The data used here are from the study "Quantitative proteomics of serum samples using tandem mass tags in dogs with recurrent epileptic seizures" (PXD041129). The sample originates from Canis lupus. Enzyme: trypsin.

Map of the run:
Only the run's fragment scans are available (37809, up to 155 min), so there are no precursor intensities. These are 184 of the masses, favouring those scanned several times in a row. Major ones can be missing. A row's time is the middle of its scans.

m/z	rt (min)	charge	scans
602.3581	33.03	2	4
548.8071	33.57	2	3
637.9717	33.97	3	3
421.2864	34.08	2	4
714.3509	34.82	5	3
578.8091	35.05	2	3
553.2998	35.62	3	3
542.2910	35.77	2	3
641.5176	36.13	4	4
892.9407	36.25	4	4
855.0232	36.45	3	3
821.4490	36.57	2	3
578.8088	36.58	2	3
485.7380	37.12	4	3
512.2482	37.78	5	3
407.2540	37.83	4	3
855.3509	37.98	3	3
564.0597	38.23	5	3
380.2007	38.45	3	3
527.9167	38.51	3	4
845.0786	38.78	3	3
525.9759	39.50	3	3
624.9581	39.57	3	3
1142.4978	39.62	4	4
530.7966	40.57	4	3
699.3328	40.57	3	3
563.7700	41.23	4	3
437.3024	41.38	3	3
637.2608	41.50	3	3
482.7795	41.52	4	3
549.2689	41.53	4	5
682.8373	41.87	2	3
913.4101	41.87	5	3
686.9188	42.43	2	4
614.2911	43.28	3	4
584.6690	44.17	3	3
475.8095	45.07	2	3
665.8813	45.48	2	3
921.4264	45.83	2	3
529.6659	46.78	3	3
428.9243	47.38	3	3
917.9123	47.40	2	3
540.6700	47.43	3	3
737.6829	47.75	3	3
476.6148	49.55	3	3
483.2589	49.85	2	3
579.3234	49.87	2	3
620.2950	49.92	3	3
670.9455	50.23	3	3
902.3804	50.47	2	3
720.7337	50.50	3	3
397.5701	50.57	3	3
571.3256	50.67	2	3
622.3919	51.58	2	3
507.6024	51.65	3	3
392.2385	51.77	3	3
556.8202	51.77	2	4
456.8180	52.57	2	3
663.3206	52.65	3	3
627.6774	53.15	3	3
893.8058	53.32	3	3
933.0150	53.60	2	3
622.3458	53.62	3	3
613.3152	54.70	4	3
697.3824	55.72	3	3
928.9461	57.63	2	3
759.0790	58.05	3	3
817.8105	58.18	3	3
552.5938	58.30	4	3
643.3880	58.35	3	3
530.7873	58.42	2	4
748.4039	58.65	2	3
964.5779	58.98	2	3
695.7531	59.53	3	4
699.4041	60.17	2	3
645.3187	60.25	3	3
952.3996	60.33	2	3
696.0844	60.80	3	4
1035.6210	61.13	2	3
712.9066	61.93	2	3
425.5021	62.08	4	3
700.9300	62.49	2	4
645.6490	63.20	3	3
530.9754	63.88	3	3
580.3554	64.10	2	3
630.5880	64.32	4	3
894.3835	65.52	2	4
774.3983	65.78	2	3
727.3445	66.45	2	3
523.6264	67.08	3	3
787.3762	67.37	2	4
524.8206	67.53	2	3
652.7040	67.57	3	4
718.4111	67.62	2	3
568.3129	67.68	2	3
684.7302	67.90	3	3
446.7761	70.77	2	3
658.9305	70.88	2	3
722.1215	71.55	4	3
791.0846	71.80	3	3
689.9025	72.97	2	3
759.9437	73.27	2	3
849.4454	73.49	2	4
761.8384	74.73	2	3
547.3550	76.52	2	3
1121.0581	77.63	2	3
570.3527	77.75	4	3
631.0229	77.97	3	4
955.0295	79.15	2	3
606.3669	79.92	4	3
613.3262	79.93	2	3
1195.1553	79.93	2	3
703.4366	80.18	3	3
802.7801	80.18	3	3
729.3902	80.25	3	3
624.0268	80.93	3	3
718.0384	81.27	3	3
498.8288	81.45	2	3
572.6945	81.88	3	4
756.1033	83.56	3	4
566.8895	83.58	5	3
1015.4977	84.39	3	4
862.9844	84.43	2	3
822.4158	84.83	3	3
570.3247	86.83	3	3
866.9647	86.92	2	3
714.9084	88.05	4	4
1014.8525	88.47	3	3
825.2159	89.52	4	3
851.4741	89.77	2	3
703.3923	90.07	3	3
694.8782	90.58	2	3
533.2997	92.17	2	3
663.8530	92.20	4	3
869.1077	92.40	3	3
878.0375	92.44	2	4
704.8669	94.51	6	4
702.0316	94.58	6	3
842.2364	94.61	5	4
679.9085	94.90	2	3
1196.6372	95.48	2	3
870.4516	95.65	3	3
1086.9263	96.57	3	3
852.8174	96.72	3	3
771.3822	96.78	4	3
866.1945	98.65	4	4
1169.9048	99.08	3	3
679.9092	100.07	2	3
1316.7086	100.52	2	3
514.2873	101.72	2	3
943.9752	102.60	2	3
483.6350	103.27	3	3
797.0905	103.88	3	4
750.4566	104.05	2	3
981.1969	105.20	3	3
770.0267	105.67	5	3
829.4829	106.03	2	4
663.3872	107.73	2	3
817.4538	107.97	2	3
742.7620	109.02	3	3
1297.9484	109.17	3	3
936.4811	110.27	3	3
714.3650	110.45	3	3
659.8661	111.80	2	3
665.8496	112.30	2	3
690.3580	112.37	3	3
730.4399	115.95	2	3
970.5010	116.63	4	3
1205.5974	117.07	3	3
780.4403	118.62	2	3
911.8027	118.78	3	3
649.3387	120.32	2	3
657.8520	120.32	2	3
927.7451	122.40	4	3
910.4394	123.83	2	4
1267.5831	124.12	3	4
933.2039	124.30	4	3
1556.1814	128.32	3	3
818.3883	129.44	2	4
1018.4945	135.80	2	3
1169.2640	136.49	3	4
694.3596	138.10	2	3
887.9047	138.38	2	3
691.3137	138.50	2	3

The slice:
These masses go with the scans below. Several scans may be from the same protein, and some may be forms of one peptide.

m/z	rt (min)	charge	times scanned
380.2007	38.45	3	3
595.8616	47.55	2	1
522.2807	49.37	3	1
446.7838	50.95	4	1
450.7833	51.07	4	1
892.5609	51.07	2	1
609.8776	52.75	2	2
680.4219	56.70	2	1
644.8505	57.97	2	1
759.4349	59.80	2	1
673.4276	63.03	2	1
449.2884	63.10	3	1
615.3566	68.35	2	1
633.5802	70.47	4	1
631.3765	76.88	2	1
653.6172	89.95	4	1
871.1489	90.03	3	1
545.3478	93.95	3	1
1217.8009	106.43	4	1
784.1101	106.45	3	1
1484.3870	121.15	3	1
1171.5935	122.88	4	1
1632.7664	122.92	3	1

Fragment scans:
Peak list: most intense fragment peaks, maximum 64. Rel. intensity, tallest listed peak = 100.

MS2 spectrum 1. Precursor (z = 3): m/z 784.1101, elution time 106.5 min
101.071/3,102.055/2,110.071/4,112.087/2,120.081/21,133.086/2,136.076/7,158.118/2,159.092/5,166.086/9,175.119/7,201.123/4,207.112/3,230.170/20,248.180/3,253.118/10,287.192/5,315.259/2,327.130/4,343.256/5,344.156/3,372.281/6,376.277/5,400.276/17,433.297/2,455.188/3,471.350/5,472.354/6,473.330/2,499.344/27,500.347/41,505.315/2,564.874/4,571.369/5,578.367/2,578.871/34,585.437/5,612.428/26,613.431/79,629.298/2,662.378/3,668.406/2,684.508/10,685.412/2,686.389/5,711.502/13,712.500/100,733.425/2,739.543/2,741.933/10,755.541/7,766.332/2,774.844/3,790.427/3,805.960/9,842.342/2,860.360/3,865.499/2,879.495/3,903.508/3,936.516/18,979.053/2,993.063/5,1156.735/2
Call: [TMT6plex]-ILDDLK[TMT6plex]PNDQFNLISF
Confidence in the match: 0.99
Marked peaks: 166.086 y1, 253.118 y2, 343.256 b1, 571.369 b3, 686.389 b4, 1156.735 b6, 578.871 b6++, 741.933 b9++, 805.960 b10++, 879.495 b11++, 936.516 b12++, 993.063 b13++, 733.425 b9-NH3++, 315.259 a1, 327.130 internal-PND, 455.188 internal-PNDQ, 101.071 imm(Q), 120.081 imm(F), 230.170 whole tag

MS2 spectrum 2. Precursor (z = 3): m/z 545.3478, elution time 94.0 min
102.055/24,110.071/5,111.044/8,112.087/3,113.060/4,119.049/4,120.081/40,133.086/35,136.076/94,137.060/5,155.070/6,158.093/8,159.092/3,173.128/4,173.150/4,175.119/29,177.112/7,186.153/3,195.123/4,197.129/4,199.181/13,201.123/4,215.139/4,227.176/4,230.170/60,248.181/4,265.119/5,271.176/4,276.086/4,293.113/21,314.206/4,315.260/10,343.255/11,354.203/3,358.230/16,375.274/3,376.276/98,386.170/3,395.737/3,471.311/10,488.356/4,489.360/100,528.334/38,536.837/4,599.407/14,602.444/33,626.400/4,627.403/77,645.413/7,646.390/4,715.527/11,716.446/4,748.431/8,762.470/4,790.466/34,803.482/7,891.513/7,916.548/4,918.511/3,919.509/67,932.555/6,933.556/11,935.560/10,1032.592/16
Call: [TMT6plex]-QLGVYELLLK[TMT6plex]
Confidence in the match: 0.99
Marked peaks: 376.276 y1, 489.360 y2, 602.444 y3, 715.527 y4, 358.230 b1, 471.311 b2, 528.334 b3, 627.403 b4, 790.466 b5, 919.509 b6, 1032.592 b7, 599.407 a4, 762.470 a5, 891.513 a6, 199.181 internal-LL-CO, 227.176 internal-LL, 265.119 internal-YE-CO, 293.113 internal-YE, 102.055 imm(E), 136.076 imm(Y), 230.170 whole tag

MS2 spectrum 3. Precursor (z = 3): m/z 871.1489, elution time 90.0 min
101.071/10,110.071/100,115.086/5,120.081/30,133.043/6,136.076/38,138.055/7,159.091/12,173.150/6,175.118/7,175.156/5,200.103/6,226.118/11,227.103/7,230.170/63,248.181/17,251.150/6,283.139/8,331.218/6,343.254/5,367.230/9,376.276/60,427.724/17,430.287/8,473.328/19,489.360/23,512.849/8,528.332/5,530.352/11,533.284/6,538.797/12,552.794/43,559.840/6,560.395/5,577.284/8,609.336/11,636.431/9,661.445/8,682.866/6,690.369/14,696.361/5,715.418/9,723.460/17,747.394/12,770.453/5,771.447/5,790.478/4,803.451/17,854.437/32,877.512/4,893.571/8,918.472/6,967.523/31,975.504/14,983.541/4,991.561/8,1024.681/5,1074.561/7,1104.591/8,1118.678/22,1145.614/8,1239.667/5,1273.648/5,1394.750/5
Call: [TMT6plex]-HLQMDIHIFEPQGISFLK[TMT6plex]
Confidence in the match: 0.90
Marked peaks: 376.276 y1, 489.360 y2, 636.431 y3, 723.460 y4, 893.571 y6, 1118.678 y8, 559.840 y8++, 367.230 b1, 854.437 b5, 427.724 b5++, 967.523 b6, 1104.591 b7, 552.794 b7++, 609.336 b8++, 682.866 b9++, 747.394 b10++, 226.118 internal-PQ, 227.103 internal-EP, 251.150 internal-IH, 283.139 internal-PQG, 101.071 imm(Q), 110.071 imm(H), 120.081 imm(F), 230.170 whole tag

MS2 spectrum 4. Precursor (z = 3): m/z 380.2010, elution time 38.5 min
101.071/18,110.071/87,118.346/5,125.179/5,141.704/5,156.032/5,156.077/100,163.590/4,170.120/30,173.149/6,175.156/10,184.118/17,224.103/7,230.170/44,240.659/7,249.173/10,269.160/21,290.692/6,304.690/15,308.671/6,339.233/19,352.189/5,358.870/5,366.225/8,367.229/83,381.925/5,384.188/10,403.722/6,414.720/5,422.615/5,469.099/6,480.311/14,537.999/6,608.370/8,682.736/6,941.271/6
Call: [TMT6plex]-HLQM[Oxidation]DIH
Confidence in the match: 0.99
Marked peaks: 156.077 y1, 269.160 y2, 384.188 y3, 367.229 b1, 184.118 b1++, 480.311 b2, 240.659 b2++, 608.370 b3, 304.690 b3++, 339.233 a1, 358.870 precursor-CH4SO+++, 101.071 imm(Q), 110.071 imm(H), 230.170 whole tag

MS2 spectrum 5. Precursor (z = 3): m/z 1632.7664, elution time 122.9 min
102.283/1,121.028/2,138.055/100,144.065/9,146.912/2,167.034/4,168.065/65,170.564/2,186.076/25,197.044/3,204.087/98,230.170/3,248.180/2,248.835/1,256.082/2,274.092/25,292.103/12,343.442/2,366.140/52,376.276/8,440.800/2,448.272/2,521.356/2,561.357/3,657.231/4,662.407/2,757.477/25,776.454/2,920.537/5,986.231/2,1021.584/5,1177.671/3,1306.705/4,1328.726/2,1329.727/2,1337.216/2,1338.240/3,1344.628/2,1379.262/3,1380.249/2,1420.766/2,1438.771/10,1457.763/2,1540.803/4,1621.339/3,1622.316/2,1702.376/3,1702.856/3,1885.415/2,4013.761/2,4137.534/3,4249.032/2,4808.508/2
Call: [TMT6plex]-AFITNFSMIIEGVTYPGNIK[TMT6plex], glycosylated (about 2223 Da of glycan, composition uncertain)
Confidence in the match: 0.90
Marked peaks: 376.276 y1, 757.477 y5, 920.537 y6, 1021.584 y7, 1177.671 y9, 1306.705 y10, 448.272 b2, 561.357 b3, 662.407 b4, 776.454 b5, 138.055 ox HexNAc fragment, 144.065 ox HexNAc fragment, 168.065 ox HexNAc-2H2O, 186.076 ox HexNAc-H2O, 204.087 ox HexNAc, 366.140 ox HexHexNAc, 1337.216 Y0++, 1438.771 Y1++, 1621.339 Y3++, 1702.376 Y4++, 230.170 whole tag

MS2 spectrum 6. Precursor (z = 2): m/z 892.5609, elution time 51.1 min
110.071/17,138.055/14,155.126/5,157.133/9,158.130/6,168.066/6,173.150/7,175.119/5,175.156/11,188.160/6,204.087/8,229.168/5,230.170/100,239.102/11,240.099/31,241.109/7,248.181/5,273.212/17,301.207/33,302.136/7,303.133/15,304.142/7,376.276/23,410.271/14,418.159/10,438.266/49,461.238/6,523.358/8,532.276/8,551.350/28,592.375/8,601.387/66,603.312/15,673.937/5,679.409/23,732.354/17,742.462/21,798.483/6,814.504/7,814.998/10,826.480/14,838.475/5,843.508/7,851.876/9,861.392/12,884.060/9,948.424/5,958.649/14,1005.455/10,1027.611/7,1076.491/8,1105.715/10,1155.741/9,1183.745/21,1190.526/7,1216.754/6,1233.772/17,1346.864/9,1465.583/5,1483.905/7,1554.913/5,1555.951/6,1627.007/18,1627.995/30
Call: [TMT6plex]-AHIQFK[TMT6plex]PQK[TMT6plex]
Confidence in the match: 0.99
Marked peaks: 376.276 y1, 601.387 y3, 958.649 y4, 1105.715 y5, 1233.772 y6, 1346.864 y7, 673.937 y7++, 1483.905 y8, 742.462 y8++, 301.207 b1, 438.266 b2, 551.350 b3, 679.409 b4, 826.480 b5, 1183.745 b6, 592.375 b6++, 1216.754 y6-NH3, 273.212 a1, 410.271 a2, 523.358 a3, 798.483 a5, 1155.741 a6, 110.071 imm(H), 230.170 whole tag

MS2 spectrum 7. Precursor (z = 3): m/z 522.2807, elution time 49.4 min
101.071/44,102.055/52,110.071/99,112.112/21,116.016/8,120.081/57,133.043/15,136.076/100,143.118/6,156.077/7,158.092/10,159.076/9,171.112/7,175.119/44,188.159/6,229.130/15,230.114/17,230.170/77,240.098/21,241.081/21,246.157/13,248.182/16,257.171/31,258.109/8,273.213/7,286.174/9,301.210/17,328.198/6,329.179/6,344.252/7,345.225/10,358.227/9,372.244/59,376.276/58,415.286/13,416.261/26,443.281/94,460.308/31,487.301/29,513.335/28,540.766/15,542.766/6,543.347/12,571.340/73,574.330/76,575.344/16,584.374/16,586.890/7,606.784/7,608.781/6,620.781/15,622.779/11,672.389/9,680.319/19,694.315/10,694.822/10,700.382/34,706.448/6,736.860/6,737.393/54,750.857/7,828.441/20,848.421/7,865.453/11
Call: [TMT6plex]-AAAQEQYSAAVAR
Confidence in the match: 0.99
Marked peaks: 175.119 y1, 246.157 y2, 345.225 y3, 416.261 y4, 487.301 y5, 574.330 y6, 737.393 y7, 865.453 y8, 301.210 b1, 372.244 b2, 443.281 b3, 571.340 b4, 700.382 b5, 828.441 b6, 158.092 y1-NH3, 229.130 y2-NH3, 328.198 y3-NH3, 848.421 y8-NH3, 273.213 a1, 344.252 a2, 415.286 a3, 543.347 a4, 672.389 a5, 143.118 internal-AV-CO, 159.076 internal-SA, 171.112 internal-AV, 230.114 internal-SAA, 240.098 internal-QE-H2O, 258.109 internal-QE, 329.179 internal-SAAV, 101.071 imm(Q), 102.055 imm(E), 136.076 imm(Y), 230.170 whole tag

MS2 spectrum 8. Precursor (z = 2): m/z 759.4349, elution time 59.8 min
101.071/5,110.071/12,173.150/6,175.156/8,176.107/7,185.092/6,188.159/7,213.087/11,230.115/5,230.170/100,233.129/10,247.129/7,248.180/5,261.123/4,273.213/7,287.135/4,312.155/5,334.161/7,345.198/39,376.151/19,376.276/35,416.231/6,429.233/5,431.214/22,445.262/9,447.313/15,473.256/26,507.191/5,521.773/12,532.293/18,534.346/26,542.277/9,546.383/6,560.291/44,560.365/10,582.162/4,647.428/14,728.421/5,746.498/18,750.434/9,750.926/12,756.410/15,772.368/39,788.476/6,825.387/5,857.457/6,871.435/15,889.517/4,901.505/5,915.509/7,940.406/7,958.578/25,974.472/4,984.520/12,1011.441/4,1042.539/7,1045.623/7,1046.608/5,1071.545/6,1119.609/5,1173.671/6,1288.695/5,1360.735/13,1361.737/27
Call: [TMT6plex]-DQSPDVLSAK[TMT6plex]
Confidence in the match: 0.99
Marked peaks: 376.276 y1, 447.313 y2, 534.346 y3, 647.428 y4, 746.498 y5, 958.578 y7, 1173.671 y9, 345.198 b1, 473.256 b2, 560.291 b3, 772.368 b5, 871.435 b6, 984.520 b7, 1071.545 b8, 542.277 b3-H2O, 445.262 a2, 532.293 a3, 750.434 precursor-H2O++, 750.926 precursor-NH3++, 185.092 internal-SP, 213.087 internal-PD, 312.155 internal-PDV, 101.071 imm(Q), 230.170 whole tag

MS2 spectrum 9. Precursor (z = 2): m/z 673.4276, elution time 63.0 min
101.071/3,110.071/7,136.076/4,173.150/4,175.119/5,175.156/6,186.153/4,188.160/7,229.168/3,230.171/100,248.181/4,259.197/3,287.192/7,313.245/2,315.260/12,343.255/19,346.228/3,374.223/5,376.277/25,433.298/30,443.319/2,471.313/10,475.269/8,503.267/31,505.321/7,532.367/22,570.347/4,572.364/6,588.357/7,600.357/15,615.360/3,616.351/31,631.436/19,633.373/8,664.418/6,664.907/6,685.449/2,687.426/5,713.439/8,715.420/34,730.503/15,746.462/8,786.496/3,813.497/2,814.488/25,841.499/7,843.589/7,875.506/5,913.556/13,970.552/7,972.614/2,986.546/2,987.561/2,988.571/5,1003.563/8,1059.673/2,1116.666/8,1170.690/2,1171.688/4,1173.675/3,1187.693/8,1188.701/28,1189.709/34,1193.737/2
Call: [TMT6plex]-GSEIVVVGK[TMT6plex]
Confidence in the match: 0.99
Marked peaks: 376.277 y1, 433.298 y2, 532.367 y3, 631.436 y4, 730.503 y5, 843.589 y6, 287.192 b1, 374.223 b2, 503.267 b3, 616.351 b4, 715.420 b5, 814.488 b6, 913.556 b7, 259.197 a1, 346.228 a2, 475.269 a3, 588.357 a4, 687.426 a5, 786.496 a6, 664.418 precursor-H2O++, 230.171 whole tag

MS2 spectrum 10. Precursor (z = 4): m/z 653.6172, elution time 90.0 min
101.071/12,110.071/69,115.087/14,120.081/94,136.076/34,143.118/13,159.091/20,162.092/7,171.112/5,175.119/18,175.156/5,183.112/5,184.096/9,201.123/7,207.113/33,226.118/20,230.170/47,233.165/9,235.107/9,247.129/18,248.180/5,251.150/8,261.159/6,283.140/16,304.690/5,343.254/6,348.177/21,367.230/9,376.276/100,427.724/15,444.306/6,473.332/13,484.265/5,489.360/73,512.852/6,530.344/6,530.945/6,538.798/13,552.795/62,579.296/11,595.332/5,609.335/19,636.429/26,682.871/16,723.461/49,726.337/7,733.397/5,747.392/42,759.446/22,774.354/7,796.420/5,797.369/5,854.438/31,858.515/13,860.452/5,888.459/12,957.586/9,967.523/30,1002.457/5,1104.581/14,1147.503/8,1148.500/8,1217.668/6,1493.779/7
Same neutral mass as scan 3, in a different charge state and at about the same time. Recurring here: that scan's b7++, b8++, b9++, b10++, y1, y2, y3 and y4.
Call: [TMT6plex]-HLQMDIHIFEPQGISFLK[TMT6plex]
Confidence in the match: 0.99
Marked peaks: 376.276 y1, 489.360 y2, 636.429 y3, 723.461 y4, 367.230 b1, 304.690 b3++, 854.438 b5, 427.724 b5++, 967.523 b6, 484.265 b6++, 1104.581 b7, 552.795 b7++, 1217.668 b8, 609.335 b8++, 682.871 b9++, 1493.779 b10, 747.392 b10++, 530.945 b11+++, 888.459 b13++, 143.118 internal-GI-CO, 171.112 internal-GI, 183.112 internal-IS-H2O, 201.123 internal-IS, 207.113 internal-SF-CO, 226.118 internal-PQ, 233.165 internal-IF-CO, 235.107 internal-SF, 251.150 internal-IH, 261.159 internal-IF, 283.140 internal-PQG, 101.071 imm(Q), 110.071 imm(H), 120.081 imm(F), 230.170 whole tag

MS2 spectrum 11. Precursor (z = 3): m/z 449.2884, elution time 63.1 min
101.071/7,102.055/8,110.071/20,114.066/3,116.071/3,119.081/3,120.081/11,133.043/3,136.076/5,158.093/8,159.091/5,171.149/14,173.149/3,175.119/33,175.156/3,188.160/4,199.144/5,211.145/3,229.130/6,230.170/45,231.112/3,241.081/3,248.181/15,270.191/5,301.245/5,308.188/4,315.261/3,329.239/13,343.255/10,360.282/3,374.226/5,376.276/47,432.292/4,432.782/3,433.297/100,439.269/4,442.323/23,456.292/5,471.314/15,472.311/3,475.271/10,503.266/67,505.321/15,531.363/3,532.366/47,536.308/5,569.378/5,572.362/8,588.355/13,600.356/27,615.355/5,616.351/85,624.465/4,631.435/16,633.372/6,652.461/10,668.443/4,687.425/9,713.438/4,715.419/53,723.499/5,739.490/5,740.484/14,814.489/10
The same neutral mass as scan 9, at another charge and at about the same time. The peaks in common include scan 9's b3, b4, b5, b6, y1, y2, y3 and y4.
Call: [TMT6plex]-GSEIVVVGK[TMT6plex]
Confidence in the match: 0.99
Marked peaks: 376.276 y1, 433.297 y2, 532.366 y3, 631.435 y4, 374.226 b2, 503.266 b3, 616.351 b4, 715.419 b5, 814.489 b6, 475.271 a3, 588.355 a4, 687.425 a5, 171.149 internal-VV-CO, 199.144 internal-VV, 102.055 imm(E), 230.170 whole tag

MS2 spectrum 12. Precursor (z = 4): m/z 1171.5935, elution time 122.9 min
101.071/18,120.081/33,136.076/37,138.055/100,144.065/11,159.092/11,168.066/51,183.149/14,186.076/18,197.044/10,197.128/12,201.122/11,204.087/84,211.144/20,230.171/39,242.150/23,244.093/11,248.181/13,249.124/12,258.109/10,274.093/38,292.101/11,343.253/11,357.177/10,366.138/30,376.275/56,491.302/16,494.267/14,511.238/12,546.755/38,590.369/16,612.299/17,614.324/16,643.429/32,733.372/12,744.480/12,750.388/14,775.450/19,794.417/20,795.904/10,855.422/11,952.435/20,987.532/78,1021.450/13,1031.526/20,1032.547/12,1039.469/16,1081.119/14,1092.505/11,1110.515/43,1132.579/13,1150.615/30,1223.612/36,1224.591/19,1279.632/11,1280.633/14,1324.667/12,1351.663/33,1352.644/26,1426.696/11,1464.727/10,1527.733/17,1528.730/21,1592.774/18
Call: [TMT6plex]-IYEDSDSALQLQDFYQEVANPLLTAVTFEYPDNAVDK[TMT6plex] picked at isotope +3
Confidence in the match: 0.90
Marked peaks: 376.275 y1, 491.302 y2, 590.369 y3, 775.450 y5, 987.532 y7, 494.267 y7++, 1150.615 y8, 1279.632 y9, 1426.696 y10, 1527.733 y11, 343.253 b1, 750.388 b4, 952.435 b6, 1039.469 b7, 1110.515 b8, 1223.612 b9, 1351.663 b10, 1464.727 b11, 1592.774 b12, 1132.579 y8-H2O, 1021.450 b7-H2O, 1092.505 b8-H2O, 357.177 internal-LQD, 101.071 imm(Q), 120.081 imm(F), 136.076 imm(Y), 230.171 whole tag, 1280.633 y9 iso1, 1528.730 y11 iso1

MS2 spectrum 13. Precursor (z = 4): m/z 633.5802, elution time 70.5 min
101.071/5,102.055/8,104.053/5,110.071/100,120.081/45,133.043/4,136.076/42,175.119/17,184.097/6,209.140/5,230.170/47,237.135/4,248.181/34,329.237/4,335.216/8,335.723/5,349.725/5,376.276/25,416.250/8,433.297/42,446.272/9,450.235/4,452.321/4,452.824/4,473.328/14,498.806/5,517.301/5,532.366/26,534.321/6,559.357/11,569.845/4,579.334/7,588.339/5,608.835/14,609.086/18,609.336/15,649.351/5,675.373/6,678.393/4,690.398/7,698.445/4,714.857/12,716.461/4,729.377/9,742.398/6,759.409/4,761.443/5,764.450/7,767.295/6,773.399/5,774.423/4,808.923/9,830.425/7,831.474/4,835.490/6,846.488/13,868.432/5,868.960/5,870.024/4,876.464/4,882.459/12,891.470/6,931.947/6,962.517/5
Call: [TMT6plex]-YAANIEAHGGTNINDAMLTAVR
Confidence in the match: 0.90
Marked peaks: 175.119 y1, 446.272 y4, 559.357 y5, 690.398 y6, 876.464 y8, 649.351 b4, 891.470 b6, 962.517 b7, 714.857 b12++, 517.301 b3-H2O, 102.055 imm(E), 104.053 imm(M), 110.071 imm(H), 136.076 imm(Y), 230.170 whole tag

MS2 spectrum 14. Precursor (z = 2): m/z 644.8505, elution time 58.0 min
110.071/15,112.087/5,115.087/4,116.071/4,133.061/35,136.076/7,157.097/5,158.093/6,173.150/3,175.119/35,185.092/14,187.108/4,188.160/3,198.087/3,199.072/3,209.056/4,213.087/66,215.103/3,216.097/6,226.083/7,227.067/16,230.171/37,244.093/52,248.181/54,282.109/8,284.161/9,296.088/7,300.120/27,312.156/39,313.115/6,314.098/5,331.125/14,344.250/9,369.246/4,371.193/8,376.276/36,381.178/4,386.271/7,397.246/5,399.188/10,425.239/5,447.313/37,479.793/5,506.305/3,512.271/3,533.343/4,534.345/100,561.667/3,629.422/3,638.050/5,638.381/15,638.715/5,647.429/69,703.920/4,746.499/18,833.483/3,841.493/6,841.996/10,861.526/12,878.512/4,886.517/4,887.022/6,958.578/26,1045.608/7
Against scan 8, this peptide measures about 229.17 Da lighter. The peaks in common include that scan's y1, y2, y3, y4, y5 and y7. Shifted by that mass: scan 8's b2 to 244.093, b3 to 331.125.
Call: DQSPDVLSAK[TMT6plex]
Confidence in the match: 0.99
Marked peaks: 376.276 y1, 447.313 y2, 534.345 y3, 647.429 y4, 746.499 y5, 861.526 y6, 958.578 y7, 479.793 y7++, 1045.608 y8, 244.093 b2, 331.125 b3, 629.422 y4-H2O, 226.083 b2-H2O, 227.067 b2-NH3, 313.115 b3-H2O, 314.098 b3-NH3, 216.097 a2, 157.097 internal-SP-CO, 185.092 internal-SP, 187.108 internal-DV-CO, 213.087 internal-PD, 215.103 internal-DV, 282.109 internal-SPD-H2O, 300.120 internal-SPD, 312.156 internal-PDV, 399.188 internal-SPDV, 425.239 internal-PDVL, 512.271 internal-PDVLS, 230.171 whole tag

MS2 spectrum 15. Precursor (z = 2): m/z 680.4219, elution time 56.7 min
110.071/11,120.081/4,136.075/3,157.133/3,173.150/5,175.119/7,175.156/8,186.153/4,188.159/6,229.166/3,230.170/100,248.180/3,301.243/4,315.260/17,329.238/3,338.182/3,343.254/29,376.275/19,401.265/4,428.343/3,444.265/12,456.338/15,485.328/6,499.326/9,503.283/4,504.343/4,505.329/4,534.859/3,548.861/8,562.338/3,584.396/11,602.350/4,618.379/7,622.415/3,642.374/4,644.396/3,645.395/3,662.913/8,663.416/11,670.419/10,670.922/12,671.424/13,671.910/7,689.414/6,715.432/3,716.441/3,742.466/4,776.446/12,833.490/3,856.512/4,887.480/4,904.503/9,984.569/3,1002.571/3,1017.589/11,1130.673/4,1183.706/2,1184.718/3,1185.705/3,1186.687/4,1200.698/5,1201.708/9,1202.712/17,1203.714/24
Call: [TMT6plex]-LLQSANQK[TMT6plex]
Confidence in the match: 0.99
Marked peaks: 376.275 y1, 618.379 y3, 689.414 y4, 776.446 y5, 904.503 y6, 1017.589 y7, 343.254 b1, 456.338 b2, 584.396 b3, 671.424 b4, 742.466 b5, 856.512 b6, 984.569 b7, 887.480 y6-NH3, 315.260 a1, 428.343 a2, 671.910 precursor-NH3++, 230.170 whole tag

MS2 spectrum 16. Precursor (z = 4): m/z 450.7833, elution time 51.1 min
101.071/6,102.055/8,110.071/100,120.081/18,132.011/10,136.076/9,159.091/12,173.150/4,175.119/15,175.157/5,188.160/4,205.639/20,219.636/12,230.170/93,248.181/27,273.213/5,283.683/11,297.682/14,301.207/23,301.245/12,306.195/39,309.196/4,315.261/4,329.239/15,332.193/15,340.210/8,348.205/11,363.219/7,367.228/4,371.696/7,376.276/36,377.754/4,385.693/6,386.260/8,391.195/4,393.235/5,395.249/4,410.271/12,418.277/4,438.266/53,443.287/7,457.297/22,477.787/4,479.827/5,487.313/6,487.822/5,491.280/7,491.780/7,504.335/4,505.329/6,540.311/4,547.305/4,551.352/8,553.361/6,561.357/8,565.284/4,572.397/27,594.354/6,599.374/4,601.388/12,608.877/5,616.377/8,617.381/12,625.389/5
Relative to scan 6, the neutral mass is about 16.00 Da heavier. Shared peaks include that scan's b1, b2, b3 and y1. Moved by the same mass: scan 6's y3 to 617.381.
Call: [TMT6plex]-AHIQFK[TMT6plex]P[Oxidation]QK[TMT6plex]
Confidence in the match: 0.90
Marked peaks: 376.276 y1, 504.335 y2, 617.381 y3, 309.196 y3++, 487.822 y4++, 561.357 y5++, 625.389 y6++, 301.207 b1, 438.266 b2, 219.636 b2++, 551.352 b3, 340.210 b4++, 395.249 b6+++, 487.313 y2-NH3, 599.374 y3-H2O, 273.213 a1, 410.271 a2, 101.071 imm(Q), 110.071 imm(H), 120.081 imm(F), 230.170 whole tag

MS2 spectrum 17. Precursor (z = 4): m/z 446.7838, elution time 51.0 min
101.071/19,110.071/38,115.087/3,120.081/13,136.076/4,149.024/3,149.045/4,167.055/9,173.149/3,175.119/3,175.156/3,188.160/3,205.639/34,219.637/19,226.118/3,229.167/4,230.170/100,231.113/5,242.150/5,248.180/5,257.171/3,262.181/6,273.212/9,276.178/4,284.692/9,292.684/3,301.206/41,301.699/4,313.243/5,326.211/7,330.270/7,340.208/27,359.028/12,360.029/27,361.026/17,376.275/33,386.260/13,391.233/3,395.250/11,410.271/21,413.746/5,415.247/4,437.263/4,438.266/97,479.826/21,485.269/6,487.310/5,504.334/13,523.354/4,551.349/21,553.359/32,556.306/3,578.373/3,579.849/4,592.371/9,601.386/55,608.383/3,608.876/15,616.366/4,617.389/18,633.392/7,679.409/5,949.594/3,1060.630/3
The same neutral mass as scan 6, in a different charge state and at about the same time. The peaks in common include scan 6's b1, b2, b3, b4, b6++, y1 and y3.
Call: [TMT6plex]-AHIQFK[TMT6plex]PQK[TMT6plex]
Confidence in the match: 0.99
Marked peaks: 376.275 y1, 504.334 y2, 601.386 y3, 479.826 y4++, 553.359 y5++, 617.389 y6++, 301.206 b1, 438.266 b2, 219.637 b2++, 551.349 b3, 276.178 b3++, 679.409 b4, 340.208 b4++, 413.746 b5++, 592.371 b6++, 395.250 b6+++, 487.310 y2-NH3, 292.684 y3-NH3++, 608.876 y6-NH3++, 273.212 a1, 410.271 a2, 523.354 a3, 226.118 internal-PQ, 242.150 internal-IQ, 633.392 internal-QFK[TMT6plex], 101.071 imm(Q), 110.071 imm(H), 120.081 imm(F), 230.170 whole tag

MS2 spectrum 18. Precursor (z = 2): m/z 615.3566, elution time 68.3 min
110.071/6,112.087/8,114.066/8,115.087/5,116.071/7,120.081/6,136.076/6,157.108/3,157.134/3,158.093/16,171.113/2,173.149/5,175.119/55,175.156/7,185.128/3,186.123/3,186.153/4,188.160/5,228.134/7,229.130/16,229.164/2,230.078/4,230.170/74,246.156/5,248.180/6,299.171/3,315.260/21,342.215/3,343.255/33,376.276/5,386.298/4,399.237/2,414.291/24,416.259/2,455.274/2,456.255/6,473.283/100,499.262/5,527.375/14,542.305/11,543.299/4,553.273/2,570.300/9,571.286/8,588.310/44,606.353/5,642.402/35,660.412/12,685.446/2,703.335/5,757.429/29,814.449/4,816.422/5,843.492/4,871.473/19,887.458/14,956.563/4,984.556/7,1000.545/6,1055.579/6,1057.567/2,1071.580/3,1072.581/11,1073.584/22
Call: [TMT6plex]-LALDN[Deamidated]GGLAR
Confidence in the match: 0.99
Marked peaks: 175.119 y1, 246.156 y2, 416.259 y4, 473.283 y5, 588.310 y6, 703.335 y7, 816.422 y8, 887.458 y9, 343.255 b1, 414.291 b2, 527.375 b3, 642.402 b4, 757.429 b5, 814.449 b6, 871.473 b7, 984.556 b8, 157.108 y1-H2O, 158.093 y1-NH3, 229.130 y2-NH3, 342.215 y3-NH3, 399.237 y4-NH3, 456.255 y5-NH3, 571.286 y6-NH3, 315.260 a1, 386.298 a2, 956.563 a8, 606.353 precursor-H2O++, 157.134 internal-AL-CO, 171.113 internal-GL, 185.128 internal-AL, 228.134 internal-GGL, 230.078 internal-N[Deamidated]GG, 299.171 internal-GGLA, 112.087 imm(R-NH3), 230.170 whole tag

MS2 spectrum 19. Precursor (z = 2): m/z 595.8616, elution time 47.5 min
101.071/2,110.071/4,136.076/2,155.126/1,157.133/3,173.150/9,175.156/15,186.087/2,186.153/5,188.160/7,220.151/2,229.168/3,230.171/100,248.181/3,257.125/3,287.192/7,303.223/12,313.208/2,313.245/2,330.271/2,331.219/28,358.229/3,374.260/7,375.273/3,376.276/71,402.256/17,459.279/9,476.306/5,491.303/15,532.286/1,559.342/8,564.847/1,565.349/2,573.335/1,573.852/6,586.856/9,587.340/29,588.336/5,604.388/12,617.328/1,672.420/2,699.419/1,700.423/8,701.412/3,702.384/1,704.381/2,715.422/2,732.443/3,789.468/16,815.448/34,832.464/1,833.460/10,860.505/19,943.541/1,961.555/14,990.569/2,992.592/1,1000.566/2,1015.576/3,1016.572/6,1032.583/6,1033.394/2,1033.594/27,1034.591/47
Call: [TMT6plex]-TAGQLDK[TMT6plex]
Confidence in the match: 0.99
Marked peaks: 376.276 y1, 491.303 y2, 604.388 y3, 732.443 y4, 789.468 y5, 860.505 y6, 331.219 b1, 402.256 b2, 459.279 b3, 587.340 b4, 700.423 b5, 815.448 b6, 715.422 y4-NH3, 303.223 a1, 374.260 a2, 559.342 a4, 586.856 precursor-H2O++, 186.087 internal-GQ, 257.125 internal-AGQ, 101.071 imm(Q), 230.171 whole tag

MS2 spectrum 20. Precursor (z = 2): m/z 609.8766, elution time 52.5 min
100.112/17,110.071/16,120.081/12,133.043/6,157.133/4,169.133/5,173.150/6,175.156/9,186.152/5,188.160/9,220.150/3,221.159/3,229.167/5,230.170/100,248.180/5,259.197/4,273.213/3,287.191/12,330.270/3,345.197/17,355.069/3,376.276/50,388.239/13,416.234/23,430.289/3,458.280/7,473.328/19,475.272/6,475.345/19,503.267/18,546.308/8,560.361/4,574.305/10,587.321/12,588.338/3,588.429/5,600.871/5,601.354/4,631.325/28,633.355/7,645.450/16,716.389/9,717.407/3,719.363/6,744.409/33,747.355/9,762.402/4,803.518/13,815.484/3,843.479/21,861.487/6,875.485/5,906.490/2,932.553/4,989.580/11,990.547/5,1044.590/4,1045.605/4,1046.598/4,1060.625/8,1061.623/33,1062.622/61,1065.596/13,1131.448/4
Call: [TMT6plex]-GESAGLVK[TMT6plex]
Confidence in the match: 0.99
Marked peaks: 376.276 y1, 475.345 y2, 588.429 y3, 645.450 y4, 803.518 y6, 932.553 y7, 287.191 b1, 416.234 b2, 503.267 b3, 574.305 b4, 631.325 b5, 744.409 b6, 843.479 b7, 259.197 a1, 388.239 a2, 475.272 a3, 546.308 a4, 815.484 a7, 600.871 precursor-H2O++, 230.170 whole tag

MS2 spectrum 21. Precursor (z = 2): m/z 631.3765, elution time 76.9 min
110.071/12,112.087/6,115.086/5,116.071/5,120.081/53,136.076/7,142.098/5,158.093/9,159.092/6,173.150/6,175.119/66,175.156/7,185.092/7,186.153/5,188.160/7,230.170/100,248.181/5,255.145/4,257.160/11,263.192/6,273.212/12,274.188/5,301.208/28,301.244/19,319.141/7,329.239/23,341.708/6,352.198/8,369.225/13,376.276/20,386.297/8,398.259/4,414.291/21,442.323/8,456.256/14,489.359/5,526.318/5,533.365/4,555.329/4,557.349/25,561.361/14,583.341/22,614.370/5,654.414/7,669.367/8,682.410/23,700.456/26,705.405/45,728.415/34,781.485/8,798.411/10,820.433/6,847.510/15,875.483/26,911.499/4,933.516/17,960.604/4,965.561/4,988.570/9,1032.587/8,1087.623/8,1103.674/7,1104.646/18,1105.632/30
Call: [TMT6plex]-VLDGNFIVR
Confidence in the match: 0.99
Marked peaks: 175.119 y1, 274.188 y2, 705.405 y6, 820.433 y7, 933.516 y8, 329.239 b1, 442.323 b2, 557.349 b3, 614.370 b4, 728.415 b5, 875.483 b6, 988.570 b7, 158.093 y1-NH3, 257.160 y2-NH3, 301.244 a1, 319.141 internal-GNF, 112.087 imm(R-NH3), 120.081 imm(F), 230.170 whole tag

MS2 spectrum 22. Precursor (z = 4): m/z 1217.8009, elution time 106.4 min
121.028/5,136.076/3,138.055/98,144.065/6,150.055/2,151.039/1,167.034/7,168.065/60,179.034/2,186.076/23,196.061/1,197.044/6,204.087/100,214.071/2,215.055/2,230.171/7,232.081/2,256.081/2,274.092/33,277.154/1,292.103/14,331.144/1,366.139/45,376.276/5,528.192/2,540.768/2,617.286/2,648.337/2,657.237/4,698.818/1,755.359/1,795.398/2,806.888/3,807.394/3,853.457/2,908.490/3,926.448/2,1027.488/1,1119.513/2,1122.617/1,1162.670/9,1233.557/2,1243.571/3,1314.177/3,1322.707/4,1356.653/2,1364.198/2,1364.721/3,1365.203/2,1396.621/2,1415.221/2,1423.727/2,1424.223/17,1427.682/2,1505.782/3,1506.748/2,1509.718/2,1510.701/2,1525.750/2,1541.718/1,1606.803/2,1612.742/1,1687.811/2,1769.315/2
Call: [TMT6plex]-TESTFMTSELANALTISQNK[TMT6plex] plus an N-glycan near 2223 Da; its composition is open, taking the precursor as the M+1 isotope peak
Confidence in the match: 0.90
Marked peaks: 376.276 y1, 648.337 b4, 795.398 b5, 926.448 b6, 1027.488 b7, 1243.571 b9, 1356.653 b10, 1427.682 b11, 1541.718 b12, 1612.742 b13, 138.055 ox HexNAc fragment, 144.065 ox HexNAc fragment, 168.065 ox HexNAc-2H2O, 186.076 ox HexNAc-H2O, 204.087 ox HexNAc, 366.139 ox HexHexNAc, 528.192 ox Hex2HexNAc, 1322.707 Y0++, 1424.223 Y1++, 1525.750 Y2++, 1606.803 Y3++, 1687.811 Y4++, 230.171 whole tag

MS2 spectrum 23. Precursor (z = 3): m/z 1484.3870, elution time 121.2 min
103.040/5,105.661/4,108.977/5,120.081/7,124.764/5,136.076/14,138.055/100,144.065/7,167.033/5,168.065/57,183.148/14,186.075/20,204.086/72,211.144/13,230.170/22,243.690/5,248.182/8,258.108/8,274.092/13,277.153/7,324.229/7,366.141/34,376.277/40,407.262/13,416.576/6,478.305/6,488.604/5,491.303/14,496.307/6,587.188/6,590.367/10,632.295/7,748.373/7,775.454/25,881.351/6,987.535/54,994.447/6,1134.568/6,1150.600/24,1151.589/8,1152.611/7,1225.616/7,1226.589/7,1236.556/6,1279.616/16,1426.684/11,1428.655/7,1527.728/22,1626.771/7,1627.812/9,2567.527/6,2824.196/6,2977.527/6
Call: IYEDSDSALQLQDFYQEVANPLLTAVTFEYPDNAVDK[TMT6plex]
Confidence in the match: 0.90
Marked peaks: 376.277 y1, 491.303 y2, 590.367 y3, 775.454 y5, 987.535 y7, 1150.600 y8, 1279.616 y9, 1426.684 y10, 1527.728 y11, 277.153 b2, 881.351 b8, 994.447 b9, 324.229 internal-PLL, 120.081 imm(F), 136.076 imm(Y), 230.170 whole tag

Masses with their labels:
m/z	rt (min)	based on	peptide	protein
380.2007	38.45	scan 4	[TMT6plex]-HLQM[Oxidation]DIH	ITIH4
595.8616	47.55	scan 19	[TMT6plex]-TAGQLDK[TMT6plex]	ITIH4
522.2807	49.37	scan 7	[TMT6plex]-AAAQEQYSAAVAR	ITIH4
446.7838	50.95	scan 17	[TMT6plex]-AHIQFK[TMT6plex]PQK[TMT6plex]	ITIH4
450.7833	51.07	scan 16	[TMT6plex]-AHIQFK[TMT6plex]P[Oxidation]QK[TMT6plex]	ITIH4
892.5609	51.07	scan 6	[TMT6plex]-AHIQFK[TMT6plex]PQK[TMT6plex]	ITIH4
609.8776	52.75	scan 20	[TMT6plex]-GESAGLVK[TMT6plex]	ITIH4
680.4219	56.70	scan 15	[TMT6plex]-LLQSANQK[TMT6plex]	ITIH4
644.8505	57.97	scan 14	DQSPDVLSAK[TMT6plex]	ITIH4
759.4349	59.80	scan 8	[TMT6plex]-DQSPDVLSAK[TMT6plex]	ITIH4
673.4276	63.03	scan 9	[TMT6plex]-GSEIVVVGK[TMT6plex]	ITIH4
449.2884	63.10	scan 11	[TMT6plex]-GSEIVVVGK[TMT6plex]	ITIH4
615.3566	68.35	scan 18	[TMT6plex]-LALDN[Deamidated]GGLAR	ITIH4
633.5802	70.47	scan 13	[TMT6plex]-YAANIEAHGGTNINDAMLTAVR	ITIH4
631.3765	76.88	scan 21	[TMT6plex]-VLDGNFIVR	ITIH4
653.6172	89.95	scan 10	[TMT6plex]-HLQMDIHIFEPQGISFLK[TMT6plex]	ITIH4
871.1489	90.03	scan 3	[TMT6plex]-HLQMDIHIFEPQGISFLK[TMT6plex]	ITIH4
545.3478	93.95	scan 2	[TMT6plex]-QLGVYELLLK[TMT6plex]	ITIH4
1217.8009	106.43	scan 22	[TMT6plex]-TESTFMTSELANALTISQNK[TMT6plex] carrying about 2223 Da of N-glycan of unsettled composition, taking the precursor as the M+1 isotope peak	ITIH4
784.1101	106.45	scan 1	[TMT6plex]-ILDDLK[TMT6plex]PNDQFNLISF	ITIH4
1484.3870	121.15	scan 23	IYEDSDSALQLQDFYQEVANPLLTAVTFEYPDNAVDK[TMT6plex]	ITIH4
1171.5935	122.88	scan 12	[TMT6plex]-IYEDSDSALQLQDFYQEVANPLLTAVTFEYPDNAVDK[TMT6plex] picked at isotope +3	ITIH4
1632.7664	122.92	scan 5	[TMT6plex]-AFITNFSMIIEGVTYPGNIK[TMT6plex] with an N-glycan of about 2223 Da, composition not settled	ITIH4

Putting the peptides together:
- Scans 1, 2, 3, 4, 5, 6, 7, 8, 9, 10, 11, 12, 13, 14, 15, 16, 17, 18, 19, 20, 21, 22 and 23: 17 peptides of Inter-alpha-trypsin inhibitor heavy chain 4 (ITIH4, A0A8C0M760). These scans cover residues 151-170, 173-193, 227-236, 245-282, 285-309, 369-384, 409-438, 498-507, 509-545, 557-565 and 568-577 of its 986 residues.